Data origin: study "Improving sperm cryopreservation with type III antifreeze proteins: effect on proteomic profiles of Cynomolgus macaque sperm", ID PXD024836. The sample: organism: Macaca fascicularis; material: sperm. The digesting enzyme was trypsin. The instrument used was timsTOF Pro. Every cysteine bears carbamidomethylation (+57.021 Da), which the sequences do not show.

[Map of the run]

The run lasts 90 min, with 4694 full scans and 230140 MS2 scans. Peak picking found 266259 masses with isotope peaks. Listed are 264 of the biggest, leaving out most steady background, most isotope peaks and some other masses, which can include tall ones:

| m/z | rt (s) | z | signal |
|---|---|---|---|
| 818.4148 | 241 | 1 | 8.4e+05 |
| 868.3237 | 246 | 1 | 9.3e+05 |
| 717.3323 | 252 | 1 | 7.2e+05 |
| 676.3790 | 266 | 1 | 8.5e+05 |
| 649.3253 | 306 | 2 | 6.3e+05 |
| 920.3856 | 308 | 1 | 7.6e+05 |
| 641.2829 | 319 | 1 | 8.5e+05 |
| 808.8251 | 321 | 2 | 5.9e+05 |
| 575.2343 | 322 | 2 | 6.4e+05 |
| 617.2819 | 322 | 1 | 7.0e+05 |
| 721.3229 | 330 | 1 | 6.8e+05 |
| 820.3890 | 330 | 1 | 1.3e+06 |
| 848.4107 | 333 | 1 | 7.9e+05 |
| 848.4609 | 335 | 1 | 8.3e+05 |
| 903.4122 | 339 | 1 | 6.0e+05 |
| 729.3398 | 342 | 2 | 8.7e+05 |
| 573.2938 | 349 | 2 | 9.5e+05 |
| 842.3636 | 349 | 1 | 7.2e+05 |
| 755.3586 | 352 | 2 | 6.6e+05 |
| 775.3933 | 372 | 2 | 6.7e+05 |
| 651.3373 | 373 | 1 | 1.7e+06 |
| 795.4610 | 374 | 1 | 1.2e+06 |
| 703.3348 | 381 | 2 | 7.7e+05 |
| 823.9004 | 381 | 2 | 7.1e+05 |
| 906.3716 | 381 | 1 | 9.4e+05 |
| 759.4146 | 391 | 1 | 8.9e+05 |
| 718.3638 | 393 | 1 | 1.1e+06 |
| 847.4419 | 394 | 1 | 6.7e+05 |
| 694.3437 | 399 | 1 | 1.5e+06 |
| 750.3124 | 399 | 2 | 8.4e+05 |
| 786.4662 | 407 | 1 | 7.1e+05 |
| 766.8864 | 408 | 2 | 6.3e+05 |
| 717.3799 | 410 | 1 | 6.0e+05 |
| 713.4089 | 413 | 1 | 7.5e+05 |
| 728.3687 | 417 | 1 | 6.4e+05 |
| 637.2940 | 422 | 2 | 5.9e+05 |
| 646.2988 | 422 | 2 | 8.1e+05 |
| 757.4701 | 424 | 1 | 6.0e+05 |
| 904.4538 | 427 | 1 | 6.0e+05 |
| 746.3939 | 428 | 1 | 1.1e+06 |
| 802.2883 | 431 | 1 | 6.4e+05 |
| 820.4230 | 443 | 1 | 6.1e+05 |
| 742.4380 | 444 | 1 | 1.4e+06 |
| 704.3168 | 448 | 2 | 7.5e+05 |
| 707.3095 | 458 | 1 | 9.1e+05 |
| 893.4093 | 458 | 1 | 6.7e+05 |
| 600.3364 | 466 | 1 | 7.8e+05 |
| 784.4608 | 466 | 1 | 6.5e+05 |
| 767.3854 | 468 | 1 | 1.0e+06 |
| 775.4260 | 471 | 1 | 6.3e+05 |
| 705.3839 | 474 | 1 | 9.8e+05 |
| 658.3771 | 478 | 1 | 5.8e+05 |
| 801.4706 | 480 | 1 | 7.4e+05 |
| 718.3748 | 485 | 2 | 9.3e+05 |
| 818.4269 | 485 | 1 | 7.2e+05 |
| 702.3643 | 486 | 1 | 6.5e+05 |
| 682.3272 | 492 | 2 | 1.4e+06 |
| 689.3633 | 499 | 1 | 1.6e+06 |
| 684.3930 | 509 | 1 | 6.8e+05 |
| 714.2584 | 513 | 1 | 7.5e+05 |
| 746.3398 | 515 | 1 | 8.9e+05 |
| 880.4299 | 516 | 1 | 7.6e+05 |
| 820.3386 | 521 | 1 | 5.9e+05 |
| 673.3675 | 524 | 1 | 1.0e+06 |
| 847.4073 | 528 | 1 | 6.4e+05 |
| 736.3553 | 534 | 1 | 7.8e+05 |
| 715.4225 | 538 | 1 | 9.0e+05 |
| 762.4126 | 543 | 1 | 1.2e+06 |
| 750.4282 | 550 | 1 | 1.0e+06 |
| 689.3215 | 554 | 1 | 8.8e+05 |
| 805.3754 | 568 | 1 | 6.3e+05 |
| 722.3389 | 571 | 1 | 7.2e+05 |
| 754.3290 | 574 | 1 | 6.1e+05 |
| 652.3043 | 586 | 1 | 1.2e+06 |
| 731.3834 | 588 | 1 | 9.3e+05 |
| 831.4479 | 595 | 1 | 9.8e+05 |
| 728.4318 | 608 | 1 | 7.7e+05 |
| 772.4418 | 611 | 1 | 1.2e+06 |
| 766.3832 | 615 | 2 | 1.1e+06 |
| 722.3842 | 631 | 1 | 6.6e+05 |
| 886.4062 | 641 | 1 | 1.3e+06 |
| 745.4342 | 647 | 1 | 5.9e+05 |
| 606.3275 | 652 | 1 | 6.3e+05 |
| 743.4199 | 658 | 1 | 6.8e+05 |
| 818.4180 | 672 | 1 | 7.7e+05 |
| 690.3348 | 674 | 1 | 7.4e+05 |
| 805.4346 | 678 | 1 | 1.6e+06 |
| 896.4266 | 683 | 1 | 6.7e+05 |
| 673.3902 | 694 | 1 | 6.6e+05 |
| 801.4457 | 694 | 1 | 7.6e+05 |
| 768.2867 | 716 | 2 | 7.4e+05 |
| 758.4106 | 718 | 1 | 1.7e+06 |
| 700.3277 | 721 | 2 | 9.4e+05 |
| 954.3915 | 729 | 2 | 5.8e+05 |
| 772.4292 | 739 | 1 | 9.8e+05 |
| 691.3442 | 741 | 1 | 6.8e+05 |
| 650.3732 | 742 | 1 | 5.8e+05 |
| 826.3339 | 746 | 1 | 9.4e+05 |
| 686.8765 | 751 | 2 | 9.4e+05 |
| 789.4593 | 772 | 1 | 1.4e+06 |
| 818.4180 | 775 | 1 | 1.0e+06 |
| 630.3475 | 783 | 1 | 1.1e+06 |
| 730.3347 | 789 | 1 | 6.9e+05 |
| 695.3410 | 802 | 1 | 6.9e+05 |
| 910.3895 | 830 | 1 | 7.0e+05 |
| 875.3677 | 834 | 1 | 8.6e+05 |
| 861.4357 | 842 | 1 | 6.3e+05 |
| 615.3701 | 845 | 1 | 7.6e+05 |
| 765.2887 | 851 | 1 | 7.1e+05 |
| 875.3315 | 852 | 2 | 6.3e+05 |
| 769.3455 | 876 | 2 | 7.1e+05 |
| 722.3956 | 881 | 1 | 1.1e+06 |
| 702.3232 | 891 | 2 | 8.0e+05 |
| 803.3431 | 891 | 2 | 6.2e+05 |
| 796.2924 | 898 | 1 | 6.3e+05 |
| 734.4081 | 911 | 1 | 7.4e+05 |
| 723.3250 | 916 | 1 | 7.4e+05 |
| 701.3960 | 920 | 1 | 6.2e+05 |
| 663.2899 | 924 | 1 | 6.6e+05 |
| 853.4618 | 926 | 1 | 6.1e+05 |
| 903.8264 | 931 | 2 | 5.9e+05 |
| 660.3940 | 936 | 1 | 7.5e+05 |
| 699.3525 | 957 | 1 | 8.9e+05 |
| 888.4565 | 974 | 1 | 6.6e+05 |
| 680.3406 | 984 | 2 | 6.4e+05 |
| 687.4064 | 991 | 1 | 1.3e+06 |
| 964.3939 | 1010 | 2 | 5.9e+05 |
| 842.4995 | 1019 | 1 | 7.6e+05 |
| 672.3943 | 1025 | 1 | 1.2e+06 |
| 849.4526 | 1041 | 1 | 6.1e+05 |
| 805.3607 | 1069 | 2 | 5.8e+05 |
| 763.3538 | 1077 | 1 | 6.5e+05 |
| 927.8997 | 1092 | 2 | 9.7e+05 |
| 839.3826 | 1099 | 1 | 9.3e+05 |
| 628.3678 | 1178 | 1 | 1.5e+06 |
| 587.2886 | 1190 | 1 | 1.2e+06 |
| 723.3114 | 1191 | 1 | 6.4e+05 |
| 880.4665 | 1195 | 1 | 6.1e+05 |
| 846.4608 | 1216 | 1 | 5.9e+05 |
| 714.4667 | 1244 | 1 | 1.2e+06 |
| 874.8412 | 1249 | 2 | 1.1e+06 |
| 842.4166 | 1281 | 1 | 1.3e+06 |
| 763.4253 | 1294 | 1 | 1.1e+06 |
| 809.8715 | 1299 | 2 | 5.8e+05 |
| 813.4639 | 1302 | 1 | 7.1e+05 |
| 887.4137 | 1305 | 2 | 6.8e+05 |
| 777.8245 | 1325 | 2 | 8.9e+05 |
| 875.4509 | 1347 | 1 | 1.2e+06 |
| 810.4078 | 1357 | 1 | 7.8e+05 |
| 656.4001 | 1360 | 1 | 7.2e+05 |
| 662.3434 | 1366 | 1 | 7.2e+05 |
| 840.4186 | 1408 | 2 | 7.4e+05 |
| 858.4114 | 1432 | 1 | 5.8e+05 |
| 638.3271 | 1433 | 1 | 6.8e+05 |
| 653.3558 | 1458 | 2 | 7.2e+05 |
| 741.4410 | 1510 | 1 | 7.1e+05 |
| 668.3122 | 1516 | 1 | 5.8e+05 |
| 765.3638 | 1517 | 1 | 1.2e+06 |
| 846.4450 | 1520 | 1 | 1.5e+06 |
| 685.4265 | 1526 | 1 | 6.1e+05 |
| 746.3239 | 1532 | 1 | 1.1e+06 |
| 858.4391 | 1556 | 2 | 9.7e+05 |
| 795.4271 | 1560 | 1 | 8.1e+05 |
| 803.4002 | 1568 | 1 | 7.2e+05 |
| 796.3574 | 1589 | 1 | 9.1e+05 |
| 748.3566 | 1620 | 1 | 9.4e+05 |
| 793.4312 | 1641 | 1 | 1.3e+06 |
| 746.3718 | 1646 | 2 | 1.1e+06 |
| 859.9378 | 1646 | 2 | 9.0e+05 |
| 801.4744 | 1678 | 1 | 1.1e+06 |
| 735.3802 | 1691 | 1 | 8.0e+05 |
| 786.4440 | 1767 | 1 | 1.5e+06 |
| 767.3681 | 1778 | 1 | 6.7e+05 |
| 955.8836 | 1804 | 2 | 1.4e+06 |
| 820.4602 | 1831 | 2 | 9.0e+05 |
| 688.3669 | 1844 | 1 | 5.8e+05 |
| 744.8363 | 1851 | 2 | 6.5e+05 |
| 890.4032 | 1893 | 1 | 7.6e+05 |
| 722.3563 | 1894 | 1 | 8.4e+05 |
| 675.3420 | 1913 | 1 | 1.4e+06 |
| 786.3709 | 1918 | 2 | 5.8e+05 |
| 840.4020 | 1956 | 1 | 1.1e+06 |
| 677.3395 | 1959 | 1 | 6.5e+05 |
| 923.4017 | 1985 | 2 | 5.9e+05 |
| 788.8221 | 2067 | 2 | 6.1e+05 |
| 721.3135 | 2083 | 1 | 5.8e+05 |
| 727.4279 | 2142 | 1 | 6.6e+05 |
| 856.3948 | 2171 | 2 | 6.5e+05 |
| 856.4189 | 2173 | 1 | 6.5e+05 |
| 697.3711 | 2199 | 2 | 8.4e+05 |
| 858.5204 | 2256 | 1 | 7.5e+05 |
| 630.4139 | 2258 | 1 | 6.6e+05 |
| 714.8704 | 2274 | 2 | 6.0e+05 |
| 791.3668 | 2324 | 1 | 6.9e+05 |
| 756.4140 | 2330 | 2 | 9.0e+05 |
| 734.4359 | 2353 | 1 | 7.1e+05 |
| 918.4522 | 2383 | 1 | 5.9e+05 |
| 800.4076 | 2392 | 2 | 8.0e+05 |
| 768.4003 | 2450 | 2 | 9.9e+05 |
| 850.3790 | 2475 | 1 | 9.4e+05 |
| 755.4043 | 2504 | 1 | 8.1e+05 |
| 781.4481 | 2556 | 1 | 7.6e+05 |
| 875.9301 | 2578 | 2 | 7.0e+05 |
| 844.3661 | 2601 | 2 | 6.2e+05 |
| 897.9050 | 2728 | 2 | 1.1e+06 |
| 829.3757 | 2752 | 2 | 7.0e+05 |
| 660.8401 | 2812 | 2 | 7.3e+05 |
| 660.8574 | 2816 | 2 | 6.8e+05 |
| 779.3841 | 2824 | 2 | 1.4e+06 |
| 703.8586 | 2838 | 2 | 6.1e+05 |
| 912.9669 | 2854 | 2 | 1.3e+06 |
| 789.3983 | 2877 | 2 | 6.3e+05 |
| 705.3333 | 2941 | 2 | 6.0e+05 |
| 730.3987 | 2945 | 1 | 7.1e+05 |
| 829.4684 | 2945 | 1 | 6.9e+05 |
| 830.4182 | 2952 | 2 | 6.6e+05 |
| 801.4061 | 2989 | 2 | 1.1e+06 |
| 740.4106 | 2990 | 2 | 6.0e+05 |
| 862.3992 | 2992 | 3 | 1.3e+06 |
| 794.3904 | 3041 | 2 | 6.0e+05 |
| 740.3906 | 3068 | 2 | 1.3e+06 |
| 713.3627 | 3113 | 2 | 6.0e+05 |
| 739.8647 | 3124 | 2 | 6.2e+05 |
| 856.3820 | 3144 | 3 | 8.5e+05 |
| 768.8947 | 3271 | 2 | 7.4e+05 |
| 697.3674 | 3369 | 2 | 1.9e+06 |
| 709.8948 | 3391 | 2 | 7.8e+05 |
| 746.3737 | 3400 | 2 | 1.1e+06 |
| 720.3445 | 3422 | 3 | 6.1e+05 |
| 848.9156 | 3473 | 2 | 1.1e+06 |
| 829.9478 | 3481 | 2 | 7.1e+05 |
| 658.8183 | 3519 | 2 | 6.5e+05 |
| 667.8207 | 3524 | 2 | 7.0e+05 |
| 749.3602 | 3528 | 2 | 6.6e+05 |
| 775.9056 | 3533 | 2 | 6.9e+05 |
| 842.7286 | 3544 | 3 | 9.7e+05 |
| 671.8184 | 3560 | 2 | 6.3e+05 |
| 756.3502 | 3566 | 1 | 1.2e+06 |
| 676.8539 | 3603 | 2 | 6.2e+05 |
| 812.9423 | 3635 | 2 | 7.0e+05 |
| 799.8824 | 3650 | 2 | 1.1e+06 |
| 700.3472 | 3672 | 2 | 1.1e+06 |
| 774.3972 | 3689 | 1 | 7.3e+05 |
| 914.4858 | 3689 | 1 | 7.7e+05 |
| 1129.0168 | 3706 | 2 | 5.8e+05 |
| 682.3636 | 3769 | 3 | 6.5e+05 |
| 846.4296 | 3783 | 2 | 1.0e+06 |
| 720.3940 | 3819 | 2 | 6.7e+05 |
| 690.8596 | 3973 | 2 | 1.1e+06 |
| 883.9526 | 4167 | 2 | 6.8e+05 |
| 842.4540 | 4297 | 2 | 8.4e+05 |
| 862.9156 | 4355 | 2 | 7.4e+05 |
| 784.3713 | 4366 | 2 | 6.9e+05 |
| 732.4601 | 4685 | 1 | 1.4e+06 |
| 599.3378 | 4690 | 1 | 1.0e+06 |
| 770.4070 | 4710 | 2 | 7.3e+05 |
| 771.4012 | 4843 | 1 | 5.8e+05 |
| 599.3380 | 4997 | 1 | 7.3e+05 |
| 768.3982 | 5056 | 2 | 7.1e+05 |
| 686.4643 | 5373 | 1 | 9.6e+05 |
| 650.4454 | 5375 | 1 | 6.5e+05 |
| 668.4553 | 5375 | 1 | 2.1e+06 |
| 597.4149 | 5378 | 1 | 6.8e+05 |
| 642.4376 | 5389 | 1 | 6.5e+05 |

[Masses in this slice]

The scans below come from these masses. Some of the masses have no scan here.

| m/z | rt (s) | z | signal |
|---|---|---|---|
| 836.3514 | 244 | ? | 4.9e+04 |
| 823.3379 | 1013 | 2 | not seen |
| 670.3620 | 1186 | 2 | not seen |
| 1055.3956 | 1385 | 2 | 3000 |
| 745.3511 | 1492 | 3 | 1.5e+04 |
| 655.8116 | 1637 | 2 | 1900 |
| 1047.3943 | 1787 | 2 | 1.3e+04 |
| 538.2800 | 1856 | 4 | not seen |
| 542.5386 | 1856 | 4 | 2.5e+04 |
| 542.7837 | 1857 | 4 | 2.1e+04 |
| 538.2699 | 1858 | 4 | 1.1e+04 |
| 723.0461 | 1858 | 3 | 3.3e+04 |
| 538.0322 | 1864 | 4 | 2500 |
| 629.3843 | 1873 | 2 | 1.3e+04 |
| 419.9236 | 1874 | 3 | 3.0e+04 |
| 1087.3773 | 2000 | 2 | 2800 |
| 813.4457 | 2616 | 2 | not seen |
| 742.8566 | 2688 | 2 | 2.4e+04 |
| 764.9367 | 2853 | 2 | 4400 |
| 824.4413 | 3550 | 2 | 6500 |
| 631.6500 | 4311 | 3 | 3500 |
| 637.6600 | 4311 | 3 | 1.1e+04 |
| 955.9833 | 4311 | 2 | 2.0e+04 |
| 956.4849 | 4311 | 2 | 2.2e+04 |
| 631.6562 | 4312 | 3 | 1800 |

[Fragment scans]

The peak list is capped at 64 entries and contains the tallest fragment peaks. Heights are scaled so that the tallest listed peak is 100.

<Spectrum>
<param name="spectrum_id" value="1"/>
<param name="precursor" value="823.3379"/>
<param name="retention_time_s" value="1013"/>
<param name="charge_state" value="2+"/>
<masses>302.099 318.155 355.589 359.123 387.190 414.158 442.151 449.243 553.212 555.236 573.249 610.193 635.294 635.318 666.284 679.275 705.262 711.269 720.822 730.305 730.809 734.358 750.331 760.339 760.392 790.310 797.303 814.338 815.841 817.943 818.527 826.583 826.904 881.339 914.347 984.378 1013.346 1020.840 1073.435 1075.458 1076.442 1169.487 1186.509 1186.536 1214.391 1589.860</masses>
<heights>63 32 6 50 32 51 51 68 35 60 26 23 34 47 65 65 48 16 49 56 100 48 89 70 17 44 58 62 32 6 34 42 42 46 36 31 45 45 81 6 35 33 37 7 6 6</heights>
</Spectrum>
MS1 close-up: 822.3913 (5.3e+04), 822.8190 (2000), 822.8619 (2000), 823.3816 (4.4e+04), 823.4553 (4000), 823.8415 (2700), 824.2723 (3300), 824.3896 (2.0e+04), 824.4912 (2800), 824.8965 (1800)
What each peak is: 635.318 is y5, 750.331 is y6, 1073.435 is y8, 1186.509 is y9, 730.305 is y12^2+, 302.099 is b3, 359.123 is b4, 573.249 is b6, 1169.487 is y9-NH3, 635.294 is y10-H2O^2+, 442.151 is b5-H2O, 555.236 is b6-H2O, 814.338 is prec-H2O^2+, 730.809 is y12^2+ iso1
Matches:
1. N(deam)ADGTICYDSTHYK (0.98)

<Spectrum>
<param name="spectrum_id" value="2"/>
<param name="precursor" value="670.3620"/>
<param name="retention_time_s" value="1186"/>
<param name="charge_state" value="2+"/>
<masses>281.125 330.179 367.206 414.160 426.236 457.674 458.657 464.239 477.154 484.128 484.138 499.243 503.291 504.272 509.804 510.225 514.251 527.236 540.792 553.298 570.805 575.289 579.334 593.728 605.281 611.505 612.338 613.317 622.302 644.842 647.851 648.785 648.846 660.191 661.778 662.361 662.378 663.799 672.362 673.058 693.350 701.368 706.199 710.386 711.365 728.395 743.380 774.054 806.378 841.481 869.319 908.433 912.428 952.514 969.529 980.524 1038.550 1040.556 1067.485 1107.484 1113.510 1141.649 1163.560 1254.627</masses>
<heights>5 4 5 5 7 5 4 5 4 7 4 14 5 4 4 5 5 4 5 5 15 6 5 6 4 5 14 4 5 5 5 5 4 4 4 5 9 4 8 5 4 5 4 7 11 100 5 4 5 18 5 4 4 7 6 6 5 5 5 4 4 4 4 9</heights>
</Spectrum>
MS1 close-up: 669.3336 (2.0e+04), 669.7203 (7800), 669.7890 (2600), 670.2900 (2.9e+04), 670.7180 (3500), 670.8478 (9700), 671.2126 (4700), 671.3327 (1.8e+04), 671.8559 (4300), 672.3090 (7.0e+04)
What each peak is: 503.291 is y4, 728.395 is y6, 841.481 is y7, 969.529 is y8, 1038.550 is y9, 499.243 is b5, 612.338 is b6, 710.386 is y6-H2O, 711.365 is y6-NH3, 952.514 is y8-NH3
Matches:
1. LSTS(-h2o)QIPQSQIR (0.30)
2. anything else (0.70)

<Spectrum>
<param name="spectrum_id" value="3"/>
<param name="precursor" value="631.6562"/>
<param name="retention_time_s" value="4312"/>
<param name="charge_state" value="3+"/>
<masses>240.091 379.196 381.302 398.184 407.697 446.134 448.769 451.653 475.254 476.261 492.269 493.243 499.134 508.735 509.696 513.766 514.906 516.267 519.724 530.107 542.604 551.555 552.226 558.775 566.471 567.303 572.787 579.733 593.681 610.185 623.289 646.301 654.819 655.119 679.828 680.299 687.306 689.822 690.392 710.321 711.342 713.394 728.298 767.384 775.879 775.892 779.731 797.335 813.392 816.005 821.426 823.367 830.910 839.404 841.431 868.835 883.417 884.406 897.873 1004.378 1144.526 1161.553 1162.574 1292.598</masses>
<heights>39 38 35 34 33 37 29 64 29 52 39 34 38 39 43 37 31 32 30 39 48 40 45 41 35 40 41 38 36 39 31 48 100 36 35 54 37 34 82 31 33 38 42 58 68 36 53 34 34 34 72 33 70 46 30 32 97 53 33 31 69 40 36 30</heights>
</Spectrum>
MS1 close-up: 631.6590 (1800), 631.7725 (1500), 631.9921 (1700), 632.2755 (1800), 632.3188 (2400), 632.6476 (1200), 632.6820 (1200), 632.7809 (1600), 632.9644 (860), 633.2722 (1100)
What each peak is: -
Matches: not identified

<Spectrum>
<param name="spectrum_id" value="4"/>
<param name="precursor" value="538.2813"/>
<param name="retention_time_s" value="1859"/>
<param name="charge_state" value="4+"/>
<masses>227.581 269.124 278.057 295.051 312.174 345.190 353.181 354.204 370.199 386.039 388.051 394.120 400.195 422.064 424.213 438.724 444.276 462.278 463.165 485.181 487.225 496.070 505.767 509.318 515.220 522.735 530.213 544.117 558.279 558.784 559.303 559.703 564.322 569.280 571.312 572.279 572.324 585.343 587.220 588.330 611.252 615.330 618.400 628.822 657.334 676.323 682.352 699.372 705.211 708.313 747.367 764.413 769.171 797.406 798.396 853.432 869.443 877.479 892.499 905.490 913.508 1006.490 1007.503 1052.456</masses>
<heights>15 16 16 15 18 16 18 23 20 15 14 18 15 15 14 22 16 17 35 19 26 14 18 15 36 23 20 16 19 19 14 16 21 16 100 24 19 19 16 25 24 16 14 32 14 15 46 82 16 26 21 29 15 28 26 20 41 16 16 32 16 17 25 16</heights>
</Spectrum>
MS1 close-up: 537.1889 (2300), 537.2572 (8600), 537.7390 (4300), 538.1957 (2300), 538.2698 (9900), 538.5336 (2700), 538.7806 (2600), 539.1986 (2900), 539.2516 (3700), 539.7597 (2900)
What each peak is: -
Matches: none found

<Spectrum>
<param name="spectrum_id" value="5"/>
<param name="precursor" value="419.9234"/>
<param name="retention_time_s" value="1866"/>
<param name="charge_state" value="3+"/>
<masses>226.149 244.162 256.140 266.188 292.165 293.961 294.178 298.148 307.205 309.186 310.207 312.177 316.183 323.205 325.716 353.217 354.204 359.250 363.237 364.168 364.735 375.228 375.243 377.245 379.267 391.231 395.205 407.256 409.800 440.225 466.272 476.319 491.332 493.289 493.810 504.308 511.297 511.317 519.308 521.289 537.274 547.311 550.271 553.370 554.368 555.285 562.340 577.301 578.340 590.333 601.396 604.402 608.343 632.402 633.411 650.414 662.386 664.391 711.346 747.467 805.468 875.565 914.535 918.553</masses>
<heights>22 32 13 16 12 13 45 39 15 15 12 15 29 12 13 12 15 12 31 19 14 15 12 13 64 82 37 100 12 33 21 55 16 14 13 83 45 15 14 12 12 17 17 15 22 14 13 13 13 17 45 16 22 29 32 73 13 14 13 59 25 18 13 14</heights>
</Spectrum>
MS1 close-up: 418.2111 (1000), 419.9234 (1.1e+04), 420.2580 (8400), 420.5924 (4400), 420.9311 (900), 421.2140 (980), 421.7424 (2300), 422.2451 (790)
What each peak is: 244.162 is y2, 553.370 is y5, 650.414 is y6, 325.716 is y6^2+, 747.467 is y7, 875.565 is y8, 511.297 is b4, 608.343 is b5, 493.289 is b4-H2O, 590.333 is b5-H2O
Matches:
1. PVWKPPPVIPK (0.98)

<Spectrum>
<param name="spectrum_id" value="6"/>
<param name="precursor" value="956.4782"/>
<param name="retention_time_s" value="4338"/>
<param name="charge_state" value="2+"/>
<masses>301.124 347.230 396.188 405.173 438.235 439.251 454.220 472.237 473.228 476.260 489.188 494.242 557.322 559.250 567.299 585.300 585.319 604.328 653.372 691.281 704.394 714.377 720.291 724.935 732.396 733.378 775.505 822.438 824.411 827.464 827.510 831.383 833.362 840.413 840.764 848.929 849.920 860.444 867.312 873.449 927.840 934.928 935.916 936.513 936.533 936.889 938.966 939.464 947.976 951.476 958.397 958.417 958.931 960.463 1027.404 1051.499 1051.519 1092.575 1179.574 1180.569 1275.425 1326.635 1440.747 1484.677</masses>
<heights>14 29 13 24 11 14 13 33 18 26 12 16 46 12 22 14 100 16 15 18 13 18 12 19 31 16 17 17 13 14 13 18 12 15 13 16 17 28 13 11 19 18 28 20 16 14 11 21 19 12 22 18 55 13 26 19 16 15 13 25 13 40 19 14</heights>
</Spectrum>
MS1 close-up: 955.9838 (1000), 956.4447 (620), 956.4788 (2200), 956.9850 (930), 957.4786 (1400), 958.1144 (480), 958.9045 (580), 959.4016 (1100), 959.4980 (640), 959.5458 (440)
What each peak is: 347.230 is y3, 476.260 is y4, 1051.519 is y9, 1179.574 is y10, 1326.635 is y11, 848.929 is y14^2+, 472.237 is b4, 585.319 is b5, 732.396 is b6, 860.444 is b7, 840.413 is y14-NH3^2+, 454.220 is b4-H2O, 567.299 is b5-H2O, 714.377 is b6-H2O, 557.322 is a5, 704.394 is a6, 1180.569 is y10 iso1
Matches:
1. TLQEIFQTEMTIESIK at M+1 (0.45)
2. anything else (0.55)

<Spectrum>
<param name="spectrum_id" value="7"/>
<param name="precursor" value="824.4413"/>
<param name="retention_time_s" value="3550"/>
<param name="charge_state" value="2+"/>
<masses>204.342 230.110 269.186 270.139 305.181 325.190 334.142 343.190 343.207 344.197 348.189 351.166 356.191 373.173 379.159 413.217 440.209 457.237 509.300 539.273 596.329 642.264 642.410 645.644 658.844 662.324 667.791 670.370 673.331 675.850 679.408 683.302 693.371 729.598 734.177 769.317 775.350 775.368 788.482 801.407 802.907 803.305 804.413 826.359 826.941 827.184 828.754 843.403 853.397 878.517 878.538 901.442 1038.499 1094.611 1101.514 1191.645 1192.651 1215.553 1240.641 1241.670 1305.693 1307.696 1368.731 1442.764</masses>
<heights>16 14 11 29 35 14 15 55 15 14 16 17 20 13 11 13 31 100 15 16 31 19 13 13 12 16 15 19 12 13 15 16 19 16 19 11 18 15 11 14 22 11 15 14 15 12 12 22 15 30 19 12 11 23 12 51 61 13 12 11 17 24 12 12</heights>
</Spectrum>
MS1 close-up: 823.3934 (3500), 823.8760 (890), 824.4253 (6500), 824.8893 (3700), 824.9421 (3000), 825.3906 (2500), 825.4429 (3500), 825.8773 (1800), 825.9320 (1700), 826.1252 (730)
What each peak is: 305.181 is y3, 878.538 is y8, 1094.611 is y10, 1191.645 is y11, 596.329 is y11^2+, 1305.693 is y12, 230.110 is b2, 343.190 is b3, 457.237 is b4, 325.190 is b3-H2O, 440.209 is b4-NH3, 348.189 is internal SLF, 356.191 is internal QLN, 1192.651 is y11 iso1
Matches:
1. TQLNPESSLFIIASK (0.80)
2. anything else (0.20)

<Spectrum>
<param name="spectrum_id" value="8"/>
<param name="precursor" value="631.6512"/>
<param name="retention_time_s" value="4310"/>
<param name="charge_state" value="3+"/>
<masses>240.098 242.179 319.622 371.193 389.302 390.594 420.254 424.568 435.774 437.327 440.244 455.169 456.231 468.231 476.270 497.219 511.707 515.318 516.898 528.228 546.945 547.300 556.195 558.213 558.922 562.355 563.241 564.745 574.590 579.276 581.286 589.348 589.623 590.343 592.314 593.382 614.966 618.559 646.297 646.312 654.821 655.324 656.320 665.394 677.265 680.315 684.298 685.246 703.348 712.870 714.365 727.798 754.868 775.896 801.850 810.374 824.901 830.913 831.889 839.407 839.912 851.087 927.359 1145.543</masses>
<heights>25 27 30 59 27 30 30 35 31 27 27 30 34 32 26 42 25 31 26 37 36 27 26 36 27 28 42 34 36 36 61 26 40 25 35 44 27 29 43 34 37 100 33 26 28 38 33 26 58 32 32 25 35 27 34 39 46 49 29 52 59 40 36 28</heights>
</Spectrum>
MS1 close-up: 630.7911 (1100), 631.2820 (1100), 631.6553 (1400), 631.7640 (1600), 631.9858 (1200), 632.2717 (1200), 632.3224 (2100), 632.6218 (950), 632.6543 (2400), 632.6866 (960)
What each peak is: 476.270 is y4, 589.348 is y5, 581.286 is y10^2+, 654.821 is y11^2+, 775.896 is y13^2+, 839.912 is y14^2+, 646.312 is y11-NH3^2+, 830.913 is y14-H2O^2+, 714.365 is b6-H2O
Matches:
1. TLQEIFQT(-h2o)EMTIESIK (0.10)
2. TLQEIFQTEMT(-h2o)IESIK (0.10)
3. TLQEIFQTE(-h2o)MTIESIK (0.05)
4. anything else (0.75)
Too few site-determining ions to place the modification firmly.

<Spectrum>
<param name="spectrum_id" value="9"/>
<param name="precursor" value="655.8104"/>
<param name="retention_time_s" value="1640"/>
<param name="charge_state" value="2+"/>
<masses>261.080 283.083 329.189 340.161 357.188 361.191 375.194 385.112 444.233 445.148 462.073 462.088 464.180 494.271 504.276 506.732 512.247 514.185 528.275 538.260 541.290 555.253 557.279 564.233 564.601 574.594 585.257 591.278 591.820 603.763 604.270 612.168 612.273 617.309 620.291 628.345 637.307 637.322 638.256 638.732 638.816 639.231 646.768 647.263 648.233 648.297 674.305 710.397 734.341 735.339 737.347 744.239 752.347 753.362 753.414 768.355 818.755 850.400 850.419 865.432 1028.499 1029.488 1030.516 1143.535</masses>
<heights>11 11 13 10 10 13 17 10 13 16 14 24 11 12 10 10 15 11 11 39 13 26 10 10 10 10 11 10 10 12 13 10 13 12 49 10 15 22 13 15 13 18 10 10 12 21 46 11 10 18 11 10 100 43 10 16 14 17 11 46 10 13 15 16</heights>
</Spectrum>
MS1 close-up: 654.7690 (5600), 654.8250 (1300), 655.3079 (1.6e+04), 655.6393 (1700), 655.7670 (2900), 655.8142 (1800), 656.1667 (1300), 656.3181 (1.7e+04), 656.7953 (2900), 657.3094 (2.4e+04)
What each peak is: 375.194 is y3, 538.260 is y4, 637.322 is y5, 752.347 is y6, 865.432 is y7, 1028.499 is y8, 620.291 is y10^2+, 674.305 is b6, 734.341 is y6-H2O
Matches:
1. APNYLDVYNNK (0.90)

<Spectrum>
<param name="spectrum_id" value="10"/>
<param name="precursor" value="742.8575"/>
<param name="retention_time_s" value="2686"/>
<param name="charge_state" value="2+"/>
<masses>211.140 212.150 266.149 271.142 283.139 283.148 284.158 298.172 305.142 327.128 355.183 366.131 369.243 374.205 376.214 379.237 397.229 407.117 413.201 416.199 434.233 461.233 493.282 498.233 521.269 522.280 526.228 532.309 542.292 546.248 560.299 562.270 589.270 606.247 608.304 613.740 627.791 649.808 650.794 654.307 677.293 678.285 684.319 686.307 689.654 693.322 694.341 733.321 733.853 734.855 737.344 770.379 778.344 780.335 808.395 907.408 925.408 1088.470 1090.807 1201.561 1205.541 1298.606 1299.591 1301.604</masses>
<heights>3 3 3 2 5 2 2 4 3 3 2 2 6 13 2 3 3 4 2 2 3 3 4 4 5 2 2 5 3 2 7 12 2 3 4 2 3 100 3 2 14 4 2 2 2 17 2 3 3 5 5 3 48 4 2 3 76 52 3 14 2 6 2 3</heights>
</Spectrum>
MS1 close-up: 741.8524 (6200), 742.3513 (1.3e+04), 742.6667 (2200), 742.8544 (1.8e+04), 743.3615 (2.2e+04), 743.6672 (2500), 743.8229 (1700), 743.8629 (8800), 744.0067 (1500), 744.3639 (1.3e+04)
What each peak is: 562.270 is y4, 677.293 is y5, 778.344 is y6, 925.408 is y7, 1088.470 is y8, 1201.561 is y9, 1298.606 is y10, 649.808 is y10^2+, 693.322 is y11^2+, 284.158 is b3, 560.299 is b5, 907.408 is y7-H2O, 684.319 is y11-H2O^2+, 266.149 is b3-H2O, 542.292 is b5-H2O, 532.309 is a5, 733.853 is prec-H2O^2+, 211.140 is internal PL, 298.172 is internal SPL, 374.205 is internal PLY, 461.233 is internal SPLY, 521.269 is internal PLYF, 737.344 is internal PLYFTD
Matches:
1. VSPLYFTDCNLR (0.50)
2. VSPIYFTDCNLR (0.50)
Mass alone cannot separate the I and L versions.

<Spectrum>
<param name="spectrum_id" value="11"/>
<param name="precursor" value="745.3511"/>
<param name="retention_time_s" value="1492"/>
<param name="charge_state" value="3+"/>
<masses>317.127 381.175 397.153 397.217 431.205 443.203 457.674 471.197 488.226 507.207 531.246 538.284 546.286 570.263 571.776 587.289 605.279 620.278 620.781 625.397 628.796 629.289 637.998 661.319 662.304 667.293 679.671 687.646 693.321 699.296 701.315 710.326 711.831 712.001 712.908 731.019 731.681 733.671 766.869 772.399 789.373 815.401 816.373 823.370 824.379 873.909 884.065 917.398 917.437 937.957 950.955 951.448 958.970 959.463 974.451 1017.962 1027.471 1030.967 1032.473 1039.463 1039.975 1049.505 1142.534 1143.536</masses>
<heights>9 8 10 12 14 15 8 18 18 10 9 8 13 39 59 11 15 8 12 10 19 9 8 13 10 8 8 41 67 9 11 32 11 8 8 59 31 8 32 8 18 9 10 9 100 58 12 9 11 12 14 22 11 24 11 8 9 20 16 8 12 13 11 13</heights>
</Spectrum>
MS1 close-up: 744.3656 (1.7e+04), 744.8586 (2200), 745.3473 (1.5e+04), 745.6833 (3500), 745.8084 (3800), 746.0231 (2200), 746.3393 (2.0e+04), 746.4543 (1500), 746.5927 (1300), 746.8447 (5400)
What each peak is: 546.286 is y4, 661.319 is y5, 789.373 is y6, 917.437 is y7, 974.451 is y8, 1142.534 is y10, 571.776 is y10^2+, 628.796 is y11^2+, 710.326 is y12^2+, 766.869 is y13^2+, 824.379 is y14^2+, 873.909 is y15^2+, 959.463 is y16^2+, 1039.463 is y17^2+, 693.321 is y17^3+, 317.127 is b3, 488.226 is b4, 587.289 is b5, 815.401 is b7, 1027.471 is y9-H2O, 620.278 is y11-NH3^2+, 701.315 is y12-H2O^2+, 950.955 is y16-NH3^2+, 1030.967 is y17-NH3^2+, 471.197 is b4-NH3, 570.263 is b5-NH3, 431.205 is internal VCK(carb), 620.781 is y11-NH3^2+ iso1, 1143.536 is y10 iso1
Matches:
1. GVCK(carb)VDLYNPAGQQDQDRK (0.90)

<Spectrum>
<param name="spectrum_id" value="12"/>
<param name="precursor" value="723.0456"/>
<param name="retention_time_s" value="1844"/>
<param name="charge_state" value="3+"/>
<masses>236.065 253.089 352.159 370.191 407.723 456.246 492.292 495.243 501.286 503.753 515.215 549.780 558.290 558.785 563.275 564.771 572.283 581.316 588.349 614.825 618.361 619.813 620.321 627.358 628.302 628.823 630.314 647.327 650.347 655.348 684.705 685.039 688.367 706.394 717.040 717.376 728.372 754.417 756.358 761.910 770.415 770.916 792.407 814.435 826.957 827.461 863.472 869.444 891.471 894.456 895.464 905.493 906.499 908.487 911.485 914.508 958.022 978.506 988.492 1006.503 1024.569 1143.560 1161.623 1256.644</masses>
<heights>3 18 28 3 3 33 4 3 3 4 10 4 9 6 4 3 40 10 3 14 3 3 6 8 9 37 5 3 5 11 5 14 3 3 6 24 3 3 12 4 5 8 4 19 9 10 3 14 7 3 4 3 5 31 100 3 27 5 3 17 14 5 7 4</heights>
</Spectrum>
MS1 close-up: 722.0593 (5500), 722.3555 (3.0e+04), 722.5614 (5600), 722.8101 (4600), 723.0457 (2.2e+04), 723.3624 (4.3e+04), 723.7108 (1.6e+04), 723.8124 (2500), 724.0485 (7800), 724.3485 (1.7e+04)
What each peak is: 717.376 is y6, 814.435 is y7, 407.723 is y7^2+, 911.485 is y8, 456.246 is y8^2+, 1024.569 is y9, 1161.623 is y10, 581.316 is y10^2+, 706.394 is y12^2+, 770.415 is y13^2+, 826.957 is y14^2+, 908.487 is y15^2+, 958.022 is y16^2+, 684.705 is y17^3+, 253.089 is b2, 352.159 is b3, 515.215 is b4, 628.302 is b5, 756.358 is b6, 869.444 is b7, 1006.503 is b8, 503.753 is b8^2+, 1143.560 is b9, 572.283 is b9^2+, 1256.644 is b10, 628.823 is b10^2+, 894.456 is y8-NH3, 761.910 is y13-NH3^2+, 988.492 is b8-H2O, 495.243 is b8-NH3^2+, 563.275 is b9-H2O^2+, 619.813 is b10-H2O^2+, 978.506 is a8, 717.040 is prec-H2O^3+, 501.286 is internal LHHL, 770.916 is y13^2+ iso1, 827.461 is y14^2+ iso1
Matches:
1. DHVYLQLHHLPPEQLATR (0.99)

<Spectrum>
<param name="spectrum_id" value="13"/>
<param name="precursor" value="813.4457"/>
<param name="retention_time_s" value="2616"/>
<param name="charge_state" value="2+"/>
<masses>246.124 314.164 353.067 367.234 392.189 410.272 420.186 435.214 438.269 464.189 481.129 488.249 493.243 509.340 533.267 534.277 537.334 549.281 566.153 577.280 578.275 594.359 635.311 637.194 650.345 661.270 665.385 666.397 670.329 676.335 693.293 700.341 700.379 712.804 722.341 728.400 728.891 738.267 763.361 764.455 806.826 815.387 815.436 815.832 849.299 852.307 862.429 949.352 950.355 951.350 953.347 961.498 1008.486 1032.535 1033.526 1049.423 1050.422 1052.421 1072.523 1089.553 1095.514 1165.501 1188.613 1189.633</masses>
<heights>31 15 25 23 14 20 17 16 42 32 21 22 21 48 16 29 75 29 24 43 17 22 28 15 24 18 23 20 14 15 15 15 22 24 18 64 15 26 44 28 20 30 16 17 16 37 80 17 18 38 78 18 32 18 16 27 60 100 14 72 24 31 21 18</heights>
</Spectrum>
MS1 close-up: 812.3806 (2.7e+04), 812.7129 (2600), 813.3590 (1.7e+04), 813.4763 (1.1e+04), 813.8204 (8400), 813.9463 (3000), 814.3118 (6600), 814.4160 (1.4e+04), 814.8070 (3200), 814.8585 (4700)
What each peak is: 578.275 is y5, 635.311 is y6, 763.361 is y7, 862.429 is y8, 961.498 is y9, 1032.535 is y10, 1089.553 is y11, 1188.613 is y12, 728.400 is y15^2+, 438.269 is b5, 537.334 is b6, 594.359 is b7, 665.385 is b8, 764.455 is b9, 1072.523 is y11-NH3, 410.272 is a5, 509.340 is a6
Matches:
1. AVGPLVGAVVQGTNSTR (0.99)

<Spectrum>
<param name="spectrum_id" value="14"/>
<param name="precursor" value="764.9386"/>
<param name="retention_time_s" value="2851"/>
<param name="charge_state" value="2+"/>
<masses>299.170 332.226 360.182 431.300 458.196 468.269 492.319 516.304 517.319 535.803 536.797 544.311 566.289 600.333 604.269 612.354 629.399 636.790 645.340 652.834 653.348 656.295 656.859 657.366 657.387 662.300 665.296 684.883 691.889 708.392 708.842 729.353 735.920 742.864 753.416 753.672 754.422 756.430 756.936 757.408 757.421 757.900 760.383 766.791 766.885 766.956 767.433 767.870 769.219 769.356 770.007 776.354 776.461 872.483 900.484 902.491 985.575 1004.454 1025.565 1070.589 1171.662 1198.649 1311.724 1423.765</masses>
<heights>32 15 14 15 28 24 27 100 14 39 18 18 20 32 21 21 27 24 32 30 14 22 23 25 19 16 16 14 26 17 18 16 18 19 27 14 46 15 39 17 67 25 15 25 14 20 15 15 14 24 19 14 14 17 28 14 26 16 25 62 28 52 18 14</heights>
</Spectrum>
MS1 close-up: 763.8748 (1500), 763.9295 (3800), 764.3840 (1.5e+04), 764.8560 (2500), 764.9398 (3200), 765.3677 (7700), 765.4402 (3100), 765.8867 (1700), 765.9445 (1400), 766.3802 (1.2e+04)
What each peak is: 516.304 is y5, 629.399 is y6, 776.461 is y7, 753.416 is b7, 900.484 is b8, 1070.589 is b10, 535.803 is b10^2+, 1198.649 is b11, 1311.724 is b12, 691.889 is b13^2+, 756.430 is prec-NH3^2+, 299.170 is internal LGQ
Matches:
1. RPLVASEFLGQLAK (0.99)

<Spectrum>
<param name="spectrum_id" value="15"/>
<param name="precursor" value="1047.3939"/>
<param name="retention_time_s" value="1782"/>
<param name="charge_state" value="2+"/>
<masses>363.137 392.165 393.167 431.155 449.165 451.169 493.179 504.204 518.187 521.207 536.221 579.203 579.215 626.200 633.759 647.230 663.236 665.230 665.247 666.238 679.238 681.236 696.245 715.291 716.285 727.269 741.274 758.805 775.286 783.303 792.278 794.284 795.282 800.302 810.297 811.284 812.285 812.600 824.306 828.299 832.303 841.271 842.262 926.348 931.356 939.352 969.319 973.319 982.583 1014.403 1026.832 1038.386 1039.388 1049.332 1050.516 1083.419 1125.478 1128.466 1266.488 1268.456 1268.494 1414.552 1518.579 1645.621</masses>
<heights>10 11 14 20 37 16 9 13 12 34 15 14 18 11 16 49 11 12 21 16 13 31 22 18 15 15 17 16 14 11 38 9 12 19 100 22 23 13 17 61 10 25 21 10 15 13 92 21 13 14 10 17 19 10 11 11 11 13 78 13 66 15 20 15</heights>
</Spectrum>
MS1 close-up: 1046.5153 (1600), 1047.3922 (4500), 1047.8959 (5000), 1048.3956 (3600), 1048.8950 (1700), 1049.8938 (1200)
What each peak is: 392.165 is y3, 521.207 is y4, 681.236 is y5, 841.271 is y6, 969.319 is y7, 1266.488 is y10, 633.759 is y10^2+, 715.291 is y11^2+, 758.805 is y12^2+, 1645.621 is y13, 939.352 is y15^2+, 449.165 is b4, 665.247 is b6, 828.299 is b7, 1125.478 is b10, 663.236 is y5-H2O, 431.155 is b4-H2O, 647.230 is b6-H2O, 810.297 is b7-H2O, 800.302 is a7, 1038.386 is prec-H2O^2+
Matches:
1. DTTMESYPSLQCCEGCR (0.99)

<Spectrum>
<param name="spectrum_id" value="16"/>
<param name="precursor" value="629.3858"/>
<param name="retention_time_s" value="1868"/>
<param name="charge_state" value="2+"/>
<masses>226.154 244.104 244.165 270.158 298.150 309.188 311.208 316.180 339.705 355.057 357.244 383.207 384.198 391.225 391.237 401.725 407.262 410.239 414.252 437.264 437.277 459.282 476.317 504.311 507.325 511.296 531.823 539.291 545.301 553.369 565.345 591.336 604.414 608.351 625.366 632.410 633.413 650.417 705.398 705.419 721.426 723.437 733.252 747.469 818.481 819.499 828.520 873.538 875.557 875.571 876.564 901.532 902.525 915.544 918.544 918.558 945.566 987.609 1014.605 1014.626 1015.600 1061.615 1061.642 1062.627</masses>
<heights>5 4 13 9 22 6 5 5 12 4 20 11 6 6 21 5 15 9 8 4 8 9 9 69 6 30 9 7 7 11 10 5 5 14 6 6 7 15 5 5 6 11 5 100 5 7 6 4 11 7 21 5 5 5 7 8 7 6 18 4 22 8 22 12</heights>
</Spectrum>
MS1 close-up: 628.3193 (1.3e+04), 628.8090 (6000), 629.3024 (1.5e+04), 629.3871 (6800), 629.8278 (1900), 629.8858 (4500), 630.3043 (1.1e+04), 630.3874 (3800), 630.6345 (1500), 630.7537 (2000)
Same neutral mass as scan 5, at another charge and at about the same time. Recurring here: scan 5's b4, b5, y2, y5, y6, y7 and y8.
What each peak is: 244.165 is y2, 357.244 is y3, 553.369 is y5, 650.417 is y6, 747.469 is y7, 875.571 is y8, 1061.642 is y9, 383.207 is b3, 511.296 is b4, 608.351 is b5, 705.398 is b6, 401.725 is b7^2+, 901.532 is b8, 1014.605 is b9, 226.154 is y2-H2O, 591.336 is b5-NH3, 407.262 is internal PPVI, 504.311 is internal PPPVI, 1015.600 is b9 iso1
Matches:
1. PVWKPPPVIPK (0.99)

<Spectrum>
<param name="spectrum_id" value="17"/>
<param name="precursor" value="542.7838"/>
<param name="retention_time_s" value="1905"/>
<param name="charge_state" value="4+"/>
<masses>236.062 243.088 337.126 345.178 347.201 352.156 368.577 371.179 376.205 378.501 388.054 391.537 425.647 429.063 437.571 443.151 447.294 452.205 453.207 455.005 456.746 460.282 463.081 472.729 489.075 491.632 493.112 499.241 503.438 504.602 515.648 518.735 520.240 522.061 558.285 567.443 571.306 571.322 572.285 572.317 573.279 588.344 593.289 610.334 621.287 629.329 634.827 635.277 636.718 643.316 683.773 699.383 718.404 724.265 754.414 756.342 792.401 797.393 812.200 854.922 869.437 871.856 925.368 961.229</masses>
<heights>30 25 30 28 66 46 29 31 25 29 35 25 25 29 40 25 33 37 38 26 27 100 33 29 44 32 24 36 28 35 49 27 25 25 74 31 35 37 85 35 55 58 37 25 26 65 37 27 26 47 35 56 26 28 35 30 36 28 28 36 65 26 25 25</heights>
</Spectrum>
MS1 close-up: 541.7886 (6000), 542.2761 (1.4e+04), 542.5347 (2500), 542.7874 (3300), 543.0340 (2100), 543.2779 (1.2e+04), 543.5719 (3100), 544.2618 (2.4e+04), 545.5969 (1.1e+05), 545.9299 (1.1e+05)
What each peak is: 347.201 is y3, 460.282 is y4, 588.344 is y5, 352.156 is b3, 869.437 is b7, 572.285 is b9^2+, 571.322 is y5-NH3, 699.383 is y6-H2O, 797.393 is y7-NH3, 572.317 is y10-H2O^2+
Matches:
1. DHVYLQLHHLPPEQLATR at M+1 (0.40)
2. anything else (0.60)

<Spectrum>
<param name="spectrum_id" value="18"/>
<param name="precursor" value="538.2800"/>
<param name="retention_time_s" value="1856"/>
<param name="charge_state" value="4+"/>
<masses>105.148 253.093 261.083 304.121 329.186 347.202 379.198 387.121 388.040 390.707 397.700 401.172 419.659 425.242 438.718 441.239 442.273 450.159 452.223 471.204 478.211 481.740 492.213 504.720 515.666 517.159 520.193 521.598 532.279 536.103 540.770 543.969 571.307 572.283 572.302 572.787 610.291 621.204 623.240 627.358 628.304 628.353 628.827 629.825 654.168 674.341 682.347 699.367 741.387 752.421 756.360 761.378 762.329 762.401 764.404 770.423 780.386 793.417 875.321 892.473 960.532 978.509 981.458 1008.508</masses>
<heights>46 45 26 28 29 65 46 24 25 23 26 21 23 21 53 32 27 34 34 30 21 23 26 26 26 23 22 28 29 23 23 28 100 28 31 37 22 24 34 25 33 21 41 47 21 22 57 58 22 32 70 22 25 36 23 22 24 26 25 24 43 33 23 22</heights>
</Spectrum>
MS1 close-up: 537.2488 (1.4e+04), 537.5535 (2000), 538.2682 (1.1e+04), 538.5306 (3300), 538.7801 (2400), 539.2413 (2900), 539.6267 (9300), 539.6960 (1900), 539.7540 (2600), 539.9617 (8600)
What each peak is: 347.202 is y3, 571.307 is y5, 253.093 is b2, 628.304 is b5, 756.360 is b6, 572.283 is b9^2+, 628.827 is b10^2+, 329.186 is y3-H2O, 442.273 is y4-H2O, 682.347 is y6-H2O, 780.386 is y7-NH3, 610.291 is b5-H2O, 572.787 is b9^2+ iso1
Matches:
1. DHVYLQLHHLPPEQ(-nh3)LATR (0.40)
2. anything else (0.60)

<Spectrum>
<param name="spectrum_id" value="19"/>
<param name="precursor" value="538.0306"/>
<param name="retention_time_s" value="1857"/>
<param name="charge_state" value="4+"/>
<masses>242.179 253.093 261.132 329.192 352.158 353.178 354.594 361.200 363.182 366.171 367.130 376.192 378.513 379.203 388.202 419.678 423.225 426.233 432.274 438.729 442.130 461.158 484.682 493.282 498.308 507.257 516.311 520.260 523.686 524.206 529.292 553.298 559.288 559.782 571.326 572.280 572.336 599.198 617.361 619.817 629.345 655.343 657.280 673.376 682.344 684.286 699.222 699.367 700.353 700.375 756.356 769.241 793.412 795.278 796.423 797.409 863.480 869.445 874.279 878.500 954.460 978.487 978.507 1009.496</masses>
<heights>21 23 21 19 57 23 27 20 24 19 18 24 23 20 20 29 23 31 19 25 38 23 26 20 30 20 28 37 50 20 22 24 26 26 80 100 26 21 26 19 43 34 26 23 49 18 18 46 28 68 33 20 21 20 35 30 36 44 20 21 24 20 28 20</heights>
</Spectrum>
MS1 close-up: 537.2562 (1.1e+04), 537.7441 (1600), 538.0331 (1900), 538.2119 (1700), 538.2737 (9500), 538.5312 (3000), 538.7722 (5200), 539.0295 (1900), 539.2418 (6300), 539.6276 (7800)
What each peak is: 329.192 is y3, 699.367 is y6, 796.423 is y7, 253.093 is b2, 352.158 is b3, 756.356 is b6, 869.445 is b7, 572.280 is b9^2+, 553.298 is y5-NH3, 682.344 is y6-NH3, 438.729 is y8-NH3^2+, 619.817 is b10-H2O^2+, 379.203 is internal QLH
Matches:
1. DHVYLQLHHLPPEQLAT(-h2o)R (0.35)
2. anything else (0.65)

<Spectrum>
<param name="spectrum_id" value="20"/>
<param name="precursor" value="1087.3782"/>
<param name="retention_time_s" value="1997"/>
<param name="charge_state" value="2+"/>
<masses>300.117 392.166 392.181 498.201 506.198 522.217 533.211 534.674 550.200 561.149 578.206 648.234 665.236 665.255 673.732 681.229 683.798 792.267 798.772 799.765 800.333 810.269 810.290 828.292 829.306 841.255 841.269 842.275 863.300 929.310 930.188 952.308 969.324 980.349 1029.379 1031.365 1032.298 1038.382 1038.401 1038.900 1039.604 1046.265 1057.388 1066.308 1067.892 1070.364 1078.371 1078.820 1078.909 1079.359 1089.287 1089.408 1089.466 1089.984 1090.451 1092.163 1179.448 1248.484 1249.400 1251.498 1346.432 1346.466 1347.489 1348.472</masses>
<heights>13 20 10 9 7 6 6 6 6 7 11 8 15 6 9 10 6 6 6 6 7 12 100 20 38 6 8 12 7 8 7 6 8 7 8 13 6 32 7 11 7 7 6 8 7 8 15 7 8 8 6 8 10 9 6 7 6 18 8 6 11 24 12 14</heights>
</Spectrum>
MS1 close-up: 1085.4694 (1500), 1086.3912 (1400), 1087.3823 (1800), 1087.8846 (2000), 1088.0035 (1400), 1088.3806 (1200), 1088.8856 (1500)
Compared with scan 15, this peptide measures about 79.97 Da heavier. The peaks in common include that scan's b6, b7, y3, y5, y6 and y7. Shifted by that mass, divided by the ion's charge: that scan's y10 to 1346.466, y10^2+ to 673.732, y12^2+ to 798.772.
What each peak is: 392.166 is y3, 681.229 is y5, 841.269 is y6, 969.324 is y7, 1249.400 is y9, 1346.466 is y10, 673.732 is y10^2+, 798.772 is y12^2+, 863.300 is y13^2+, 578.206 is b5, 665.236 is b6, 828.292 is b7, 952.308 is y7-NH3, 1248.484 is y10-H3PO4, 300.117 is b3-H2O, 810.290 is b7-H2O, 1038.401 is prec-H3PO4^2+, 1078.371 is prec-H2O^2+, 506.198 is internal PS(ph)LQ, 1038.900 is prec-H3PO4^2+ iso1
Matches:
1. DTTMESYPS(ph)LQCCEGCR (0.95)

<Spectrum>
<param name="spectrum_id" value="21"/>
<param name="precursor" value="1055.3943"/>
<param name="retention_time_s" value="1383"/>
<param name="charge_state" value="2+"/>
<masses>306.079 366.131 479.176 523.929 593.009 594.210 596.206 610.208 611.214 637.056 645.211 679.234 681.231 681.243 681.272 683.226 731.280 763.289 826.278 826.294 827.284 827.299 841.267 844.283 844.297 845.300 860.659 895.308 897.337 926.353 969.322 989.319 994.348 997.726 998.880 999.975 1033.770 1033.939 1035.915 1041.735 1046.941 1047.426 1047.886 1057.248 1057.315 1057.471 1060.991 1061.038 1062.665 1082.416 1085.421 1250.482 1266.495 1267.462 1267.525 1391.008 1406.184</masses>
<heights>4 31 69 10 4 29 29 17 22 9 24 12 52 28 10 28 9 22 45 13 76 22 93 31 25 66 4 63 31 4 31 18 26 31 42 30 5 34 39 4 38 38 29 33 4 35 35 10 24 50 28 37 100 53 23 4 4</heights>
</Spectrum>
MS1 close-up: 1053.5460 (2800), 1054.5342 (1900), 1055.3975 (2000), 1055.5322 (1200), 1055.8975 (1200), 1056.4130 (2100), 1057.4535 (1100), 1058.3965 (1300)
Compared with scan 15, the neutral mass is about 16.00 Da heavier. The peaks in common include that scan's y6, y7 and y10. Shifted by that mass: that scan's b6 to 681.243, b7 to 844.297.
What each peak is: 841.267 is y6, 969.322 is y7, 1082.416 is y8, 1266.495 is y10, 594.210 is b5, 681.243 is b6, 844.297 is b7, 826.294 is b7-H2O, 479.176 is internal TTM(ox)E
Matches:
1. DTTM(ox)ESYPSLQCCEGCR (0.90)

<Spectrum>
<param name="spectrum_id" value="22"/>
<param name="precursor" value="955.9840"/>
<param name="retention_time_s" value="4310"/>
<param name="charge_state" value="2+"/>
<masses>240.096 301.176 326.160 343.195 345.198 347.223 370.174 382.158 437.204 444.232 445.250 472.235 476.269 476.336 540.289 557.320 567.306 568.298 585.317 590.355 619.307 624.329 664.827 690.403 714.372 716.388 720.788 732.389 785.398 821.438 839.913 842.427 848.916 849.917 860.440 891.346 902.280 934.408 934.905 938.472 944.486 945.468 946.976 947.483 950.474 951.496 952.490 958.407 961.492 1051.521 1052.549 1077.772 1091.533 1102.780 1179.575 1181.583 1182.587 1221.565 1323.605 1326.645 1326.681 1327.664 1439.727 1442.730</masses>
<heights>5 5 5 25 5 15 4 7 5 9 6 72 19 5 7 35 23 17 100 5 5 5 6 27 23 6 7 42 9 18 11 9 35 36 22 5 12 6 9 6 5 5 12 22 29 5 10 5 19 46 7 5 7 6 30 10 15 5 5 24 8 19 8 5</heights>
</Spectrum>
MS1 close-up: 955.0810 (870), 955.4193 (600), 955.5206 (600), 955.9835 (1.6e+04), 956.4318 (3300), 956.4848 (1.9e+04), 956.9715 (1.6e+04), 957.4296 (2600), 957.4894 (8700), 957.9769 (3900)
What each peak is: 347.223 is y3, 476.269 is y4, 690.403 is y6, 821.438 is y7, 950.474 is y8, 1051.521 is y9, 1179.575 is y10, 1326.645 is y11, 1439.727 is y12, 848.916 is y14^2+, 343.195 is b3, 472.235 is b4, 585.317 is b5, 732.389 is b6, 860.440 is b7, 961.492 is b8, 1221.565 is b10, 839.913 is y14-H2O^2+, 567.306 is b5-H2O, 568.298 is b5-NH3, 714.372 is b6-H2O, 842.427 is b7-H2O, 557.320 is a5, 946.976 is prec-H2O^2+, 947.483 is prec-H2O^2+ iso1
Matches:
1. TLQEIFQTEMTIESIK (0.99)

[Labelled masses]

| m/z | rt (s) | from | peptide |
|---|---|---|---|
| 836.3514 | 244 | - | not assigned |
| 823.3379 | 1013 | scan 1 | N(deam)ADGTICYDSTHYK |
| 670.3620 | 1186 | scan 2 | LSTS(-h2o)QIPQSQIR (only a guess) |
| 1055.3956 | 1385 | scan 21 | DTTM(ox)ESYPSLQCCEGCR |
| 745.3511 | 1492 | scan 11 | GVCK(carb)VDLYNPAGQQDQDRK |
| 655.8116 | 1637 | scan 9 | APNYLDVYNNK |
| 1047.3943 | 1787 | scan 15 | DTTMESYPSLQCCEGCR |
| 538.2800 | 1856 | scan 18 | DHVYLQLHHLPPEQ(-nh3)LATR (only a guess) |
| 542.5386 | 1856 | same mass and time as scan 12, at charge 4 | DHVYLQLHHLPPEQLATR |
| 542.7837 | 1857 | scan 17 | DHVYLQLHHLPPEQLATR at M+1 (only a guess) |
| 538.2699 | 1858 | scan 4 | not assigned |
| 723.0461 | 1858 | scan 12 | DHVYLQLHHLPPEQLATR |
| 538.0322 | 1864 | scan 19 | DHVYLQLHHLPPEQLAT(-h2o)R (only a guess) |
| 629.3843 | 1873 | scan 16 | PVWKPPPVIPK |
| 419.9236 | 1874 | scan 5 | PVWKPPPVIPK |
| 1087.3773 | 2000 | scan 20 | DTTMESYPS(ph)LQCCEGCR |
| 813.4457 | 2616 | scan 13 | AVGPLVGAVVQGTNSTR |
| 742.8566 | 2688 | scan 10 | VSPLYFTDCNLR (I or L uncertain) |
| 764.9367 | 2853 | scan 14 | RPLVASEFLGQLAK |
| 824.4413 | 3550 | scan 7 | TQLNPESSLFIIASK (uncertain) |
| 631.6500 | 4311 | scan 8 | TLQEIFQT(-h2o)EMTIESIK (only a guess) |
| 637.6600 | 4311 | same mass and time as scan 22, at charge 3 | TLQEIFQTEMTIESIK |
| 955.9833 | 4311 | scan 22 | TLQEIFQTEMTIESIK |
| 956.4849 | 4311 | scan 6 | TLQEIFQTEMTIESIK at M+1 (only a guess) |
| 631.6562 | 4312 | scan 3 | not assigned |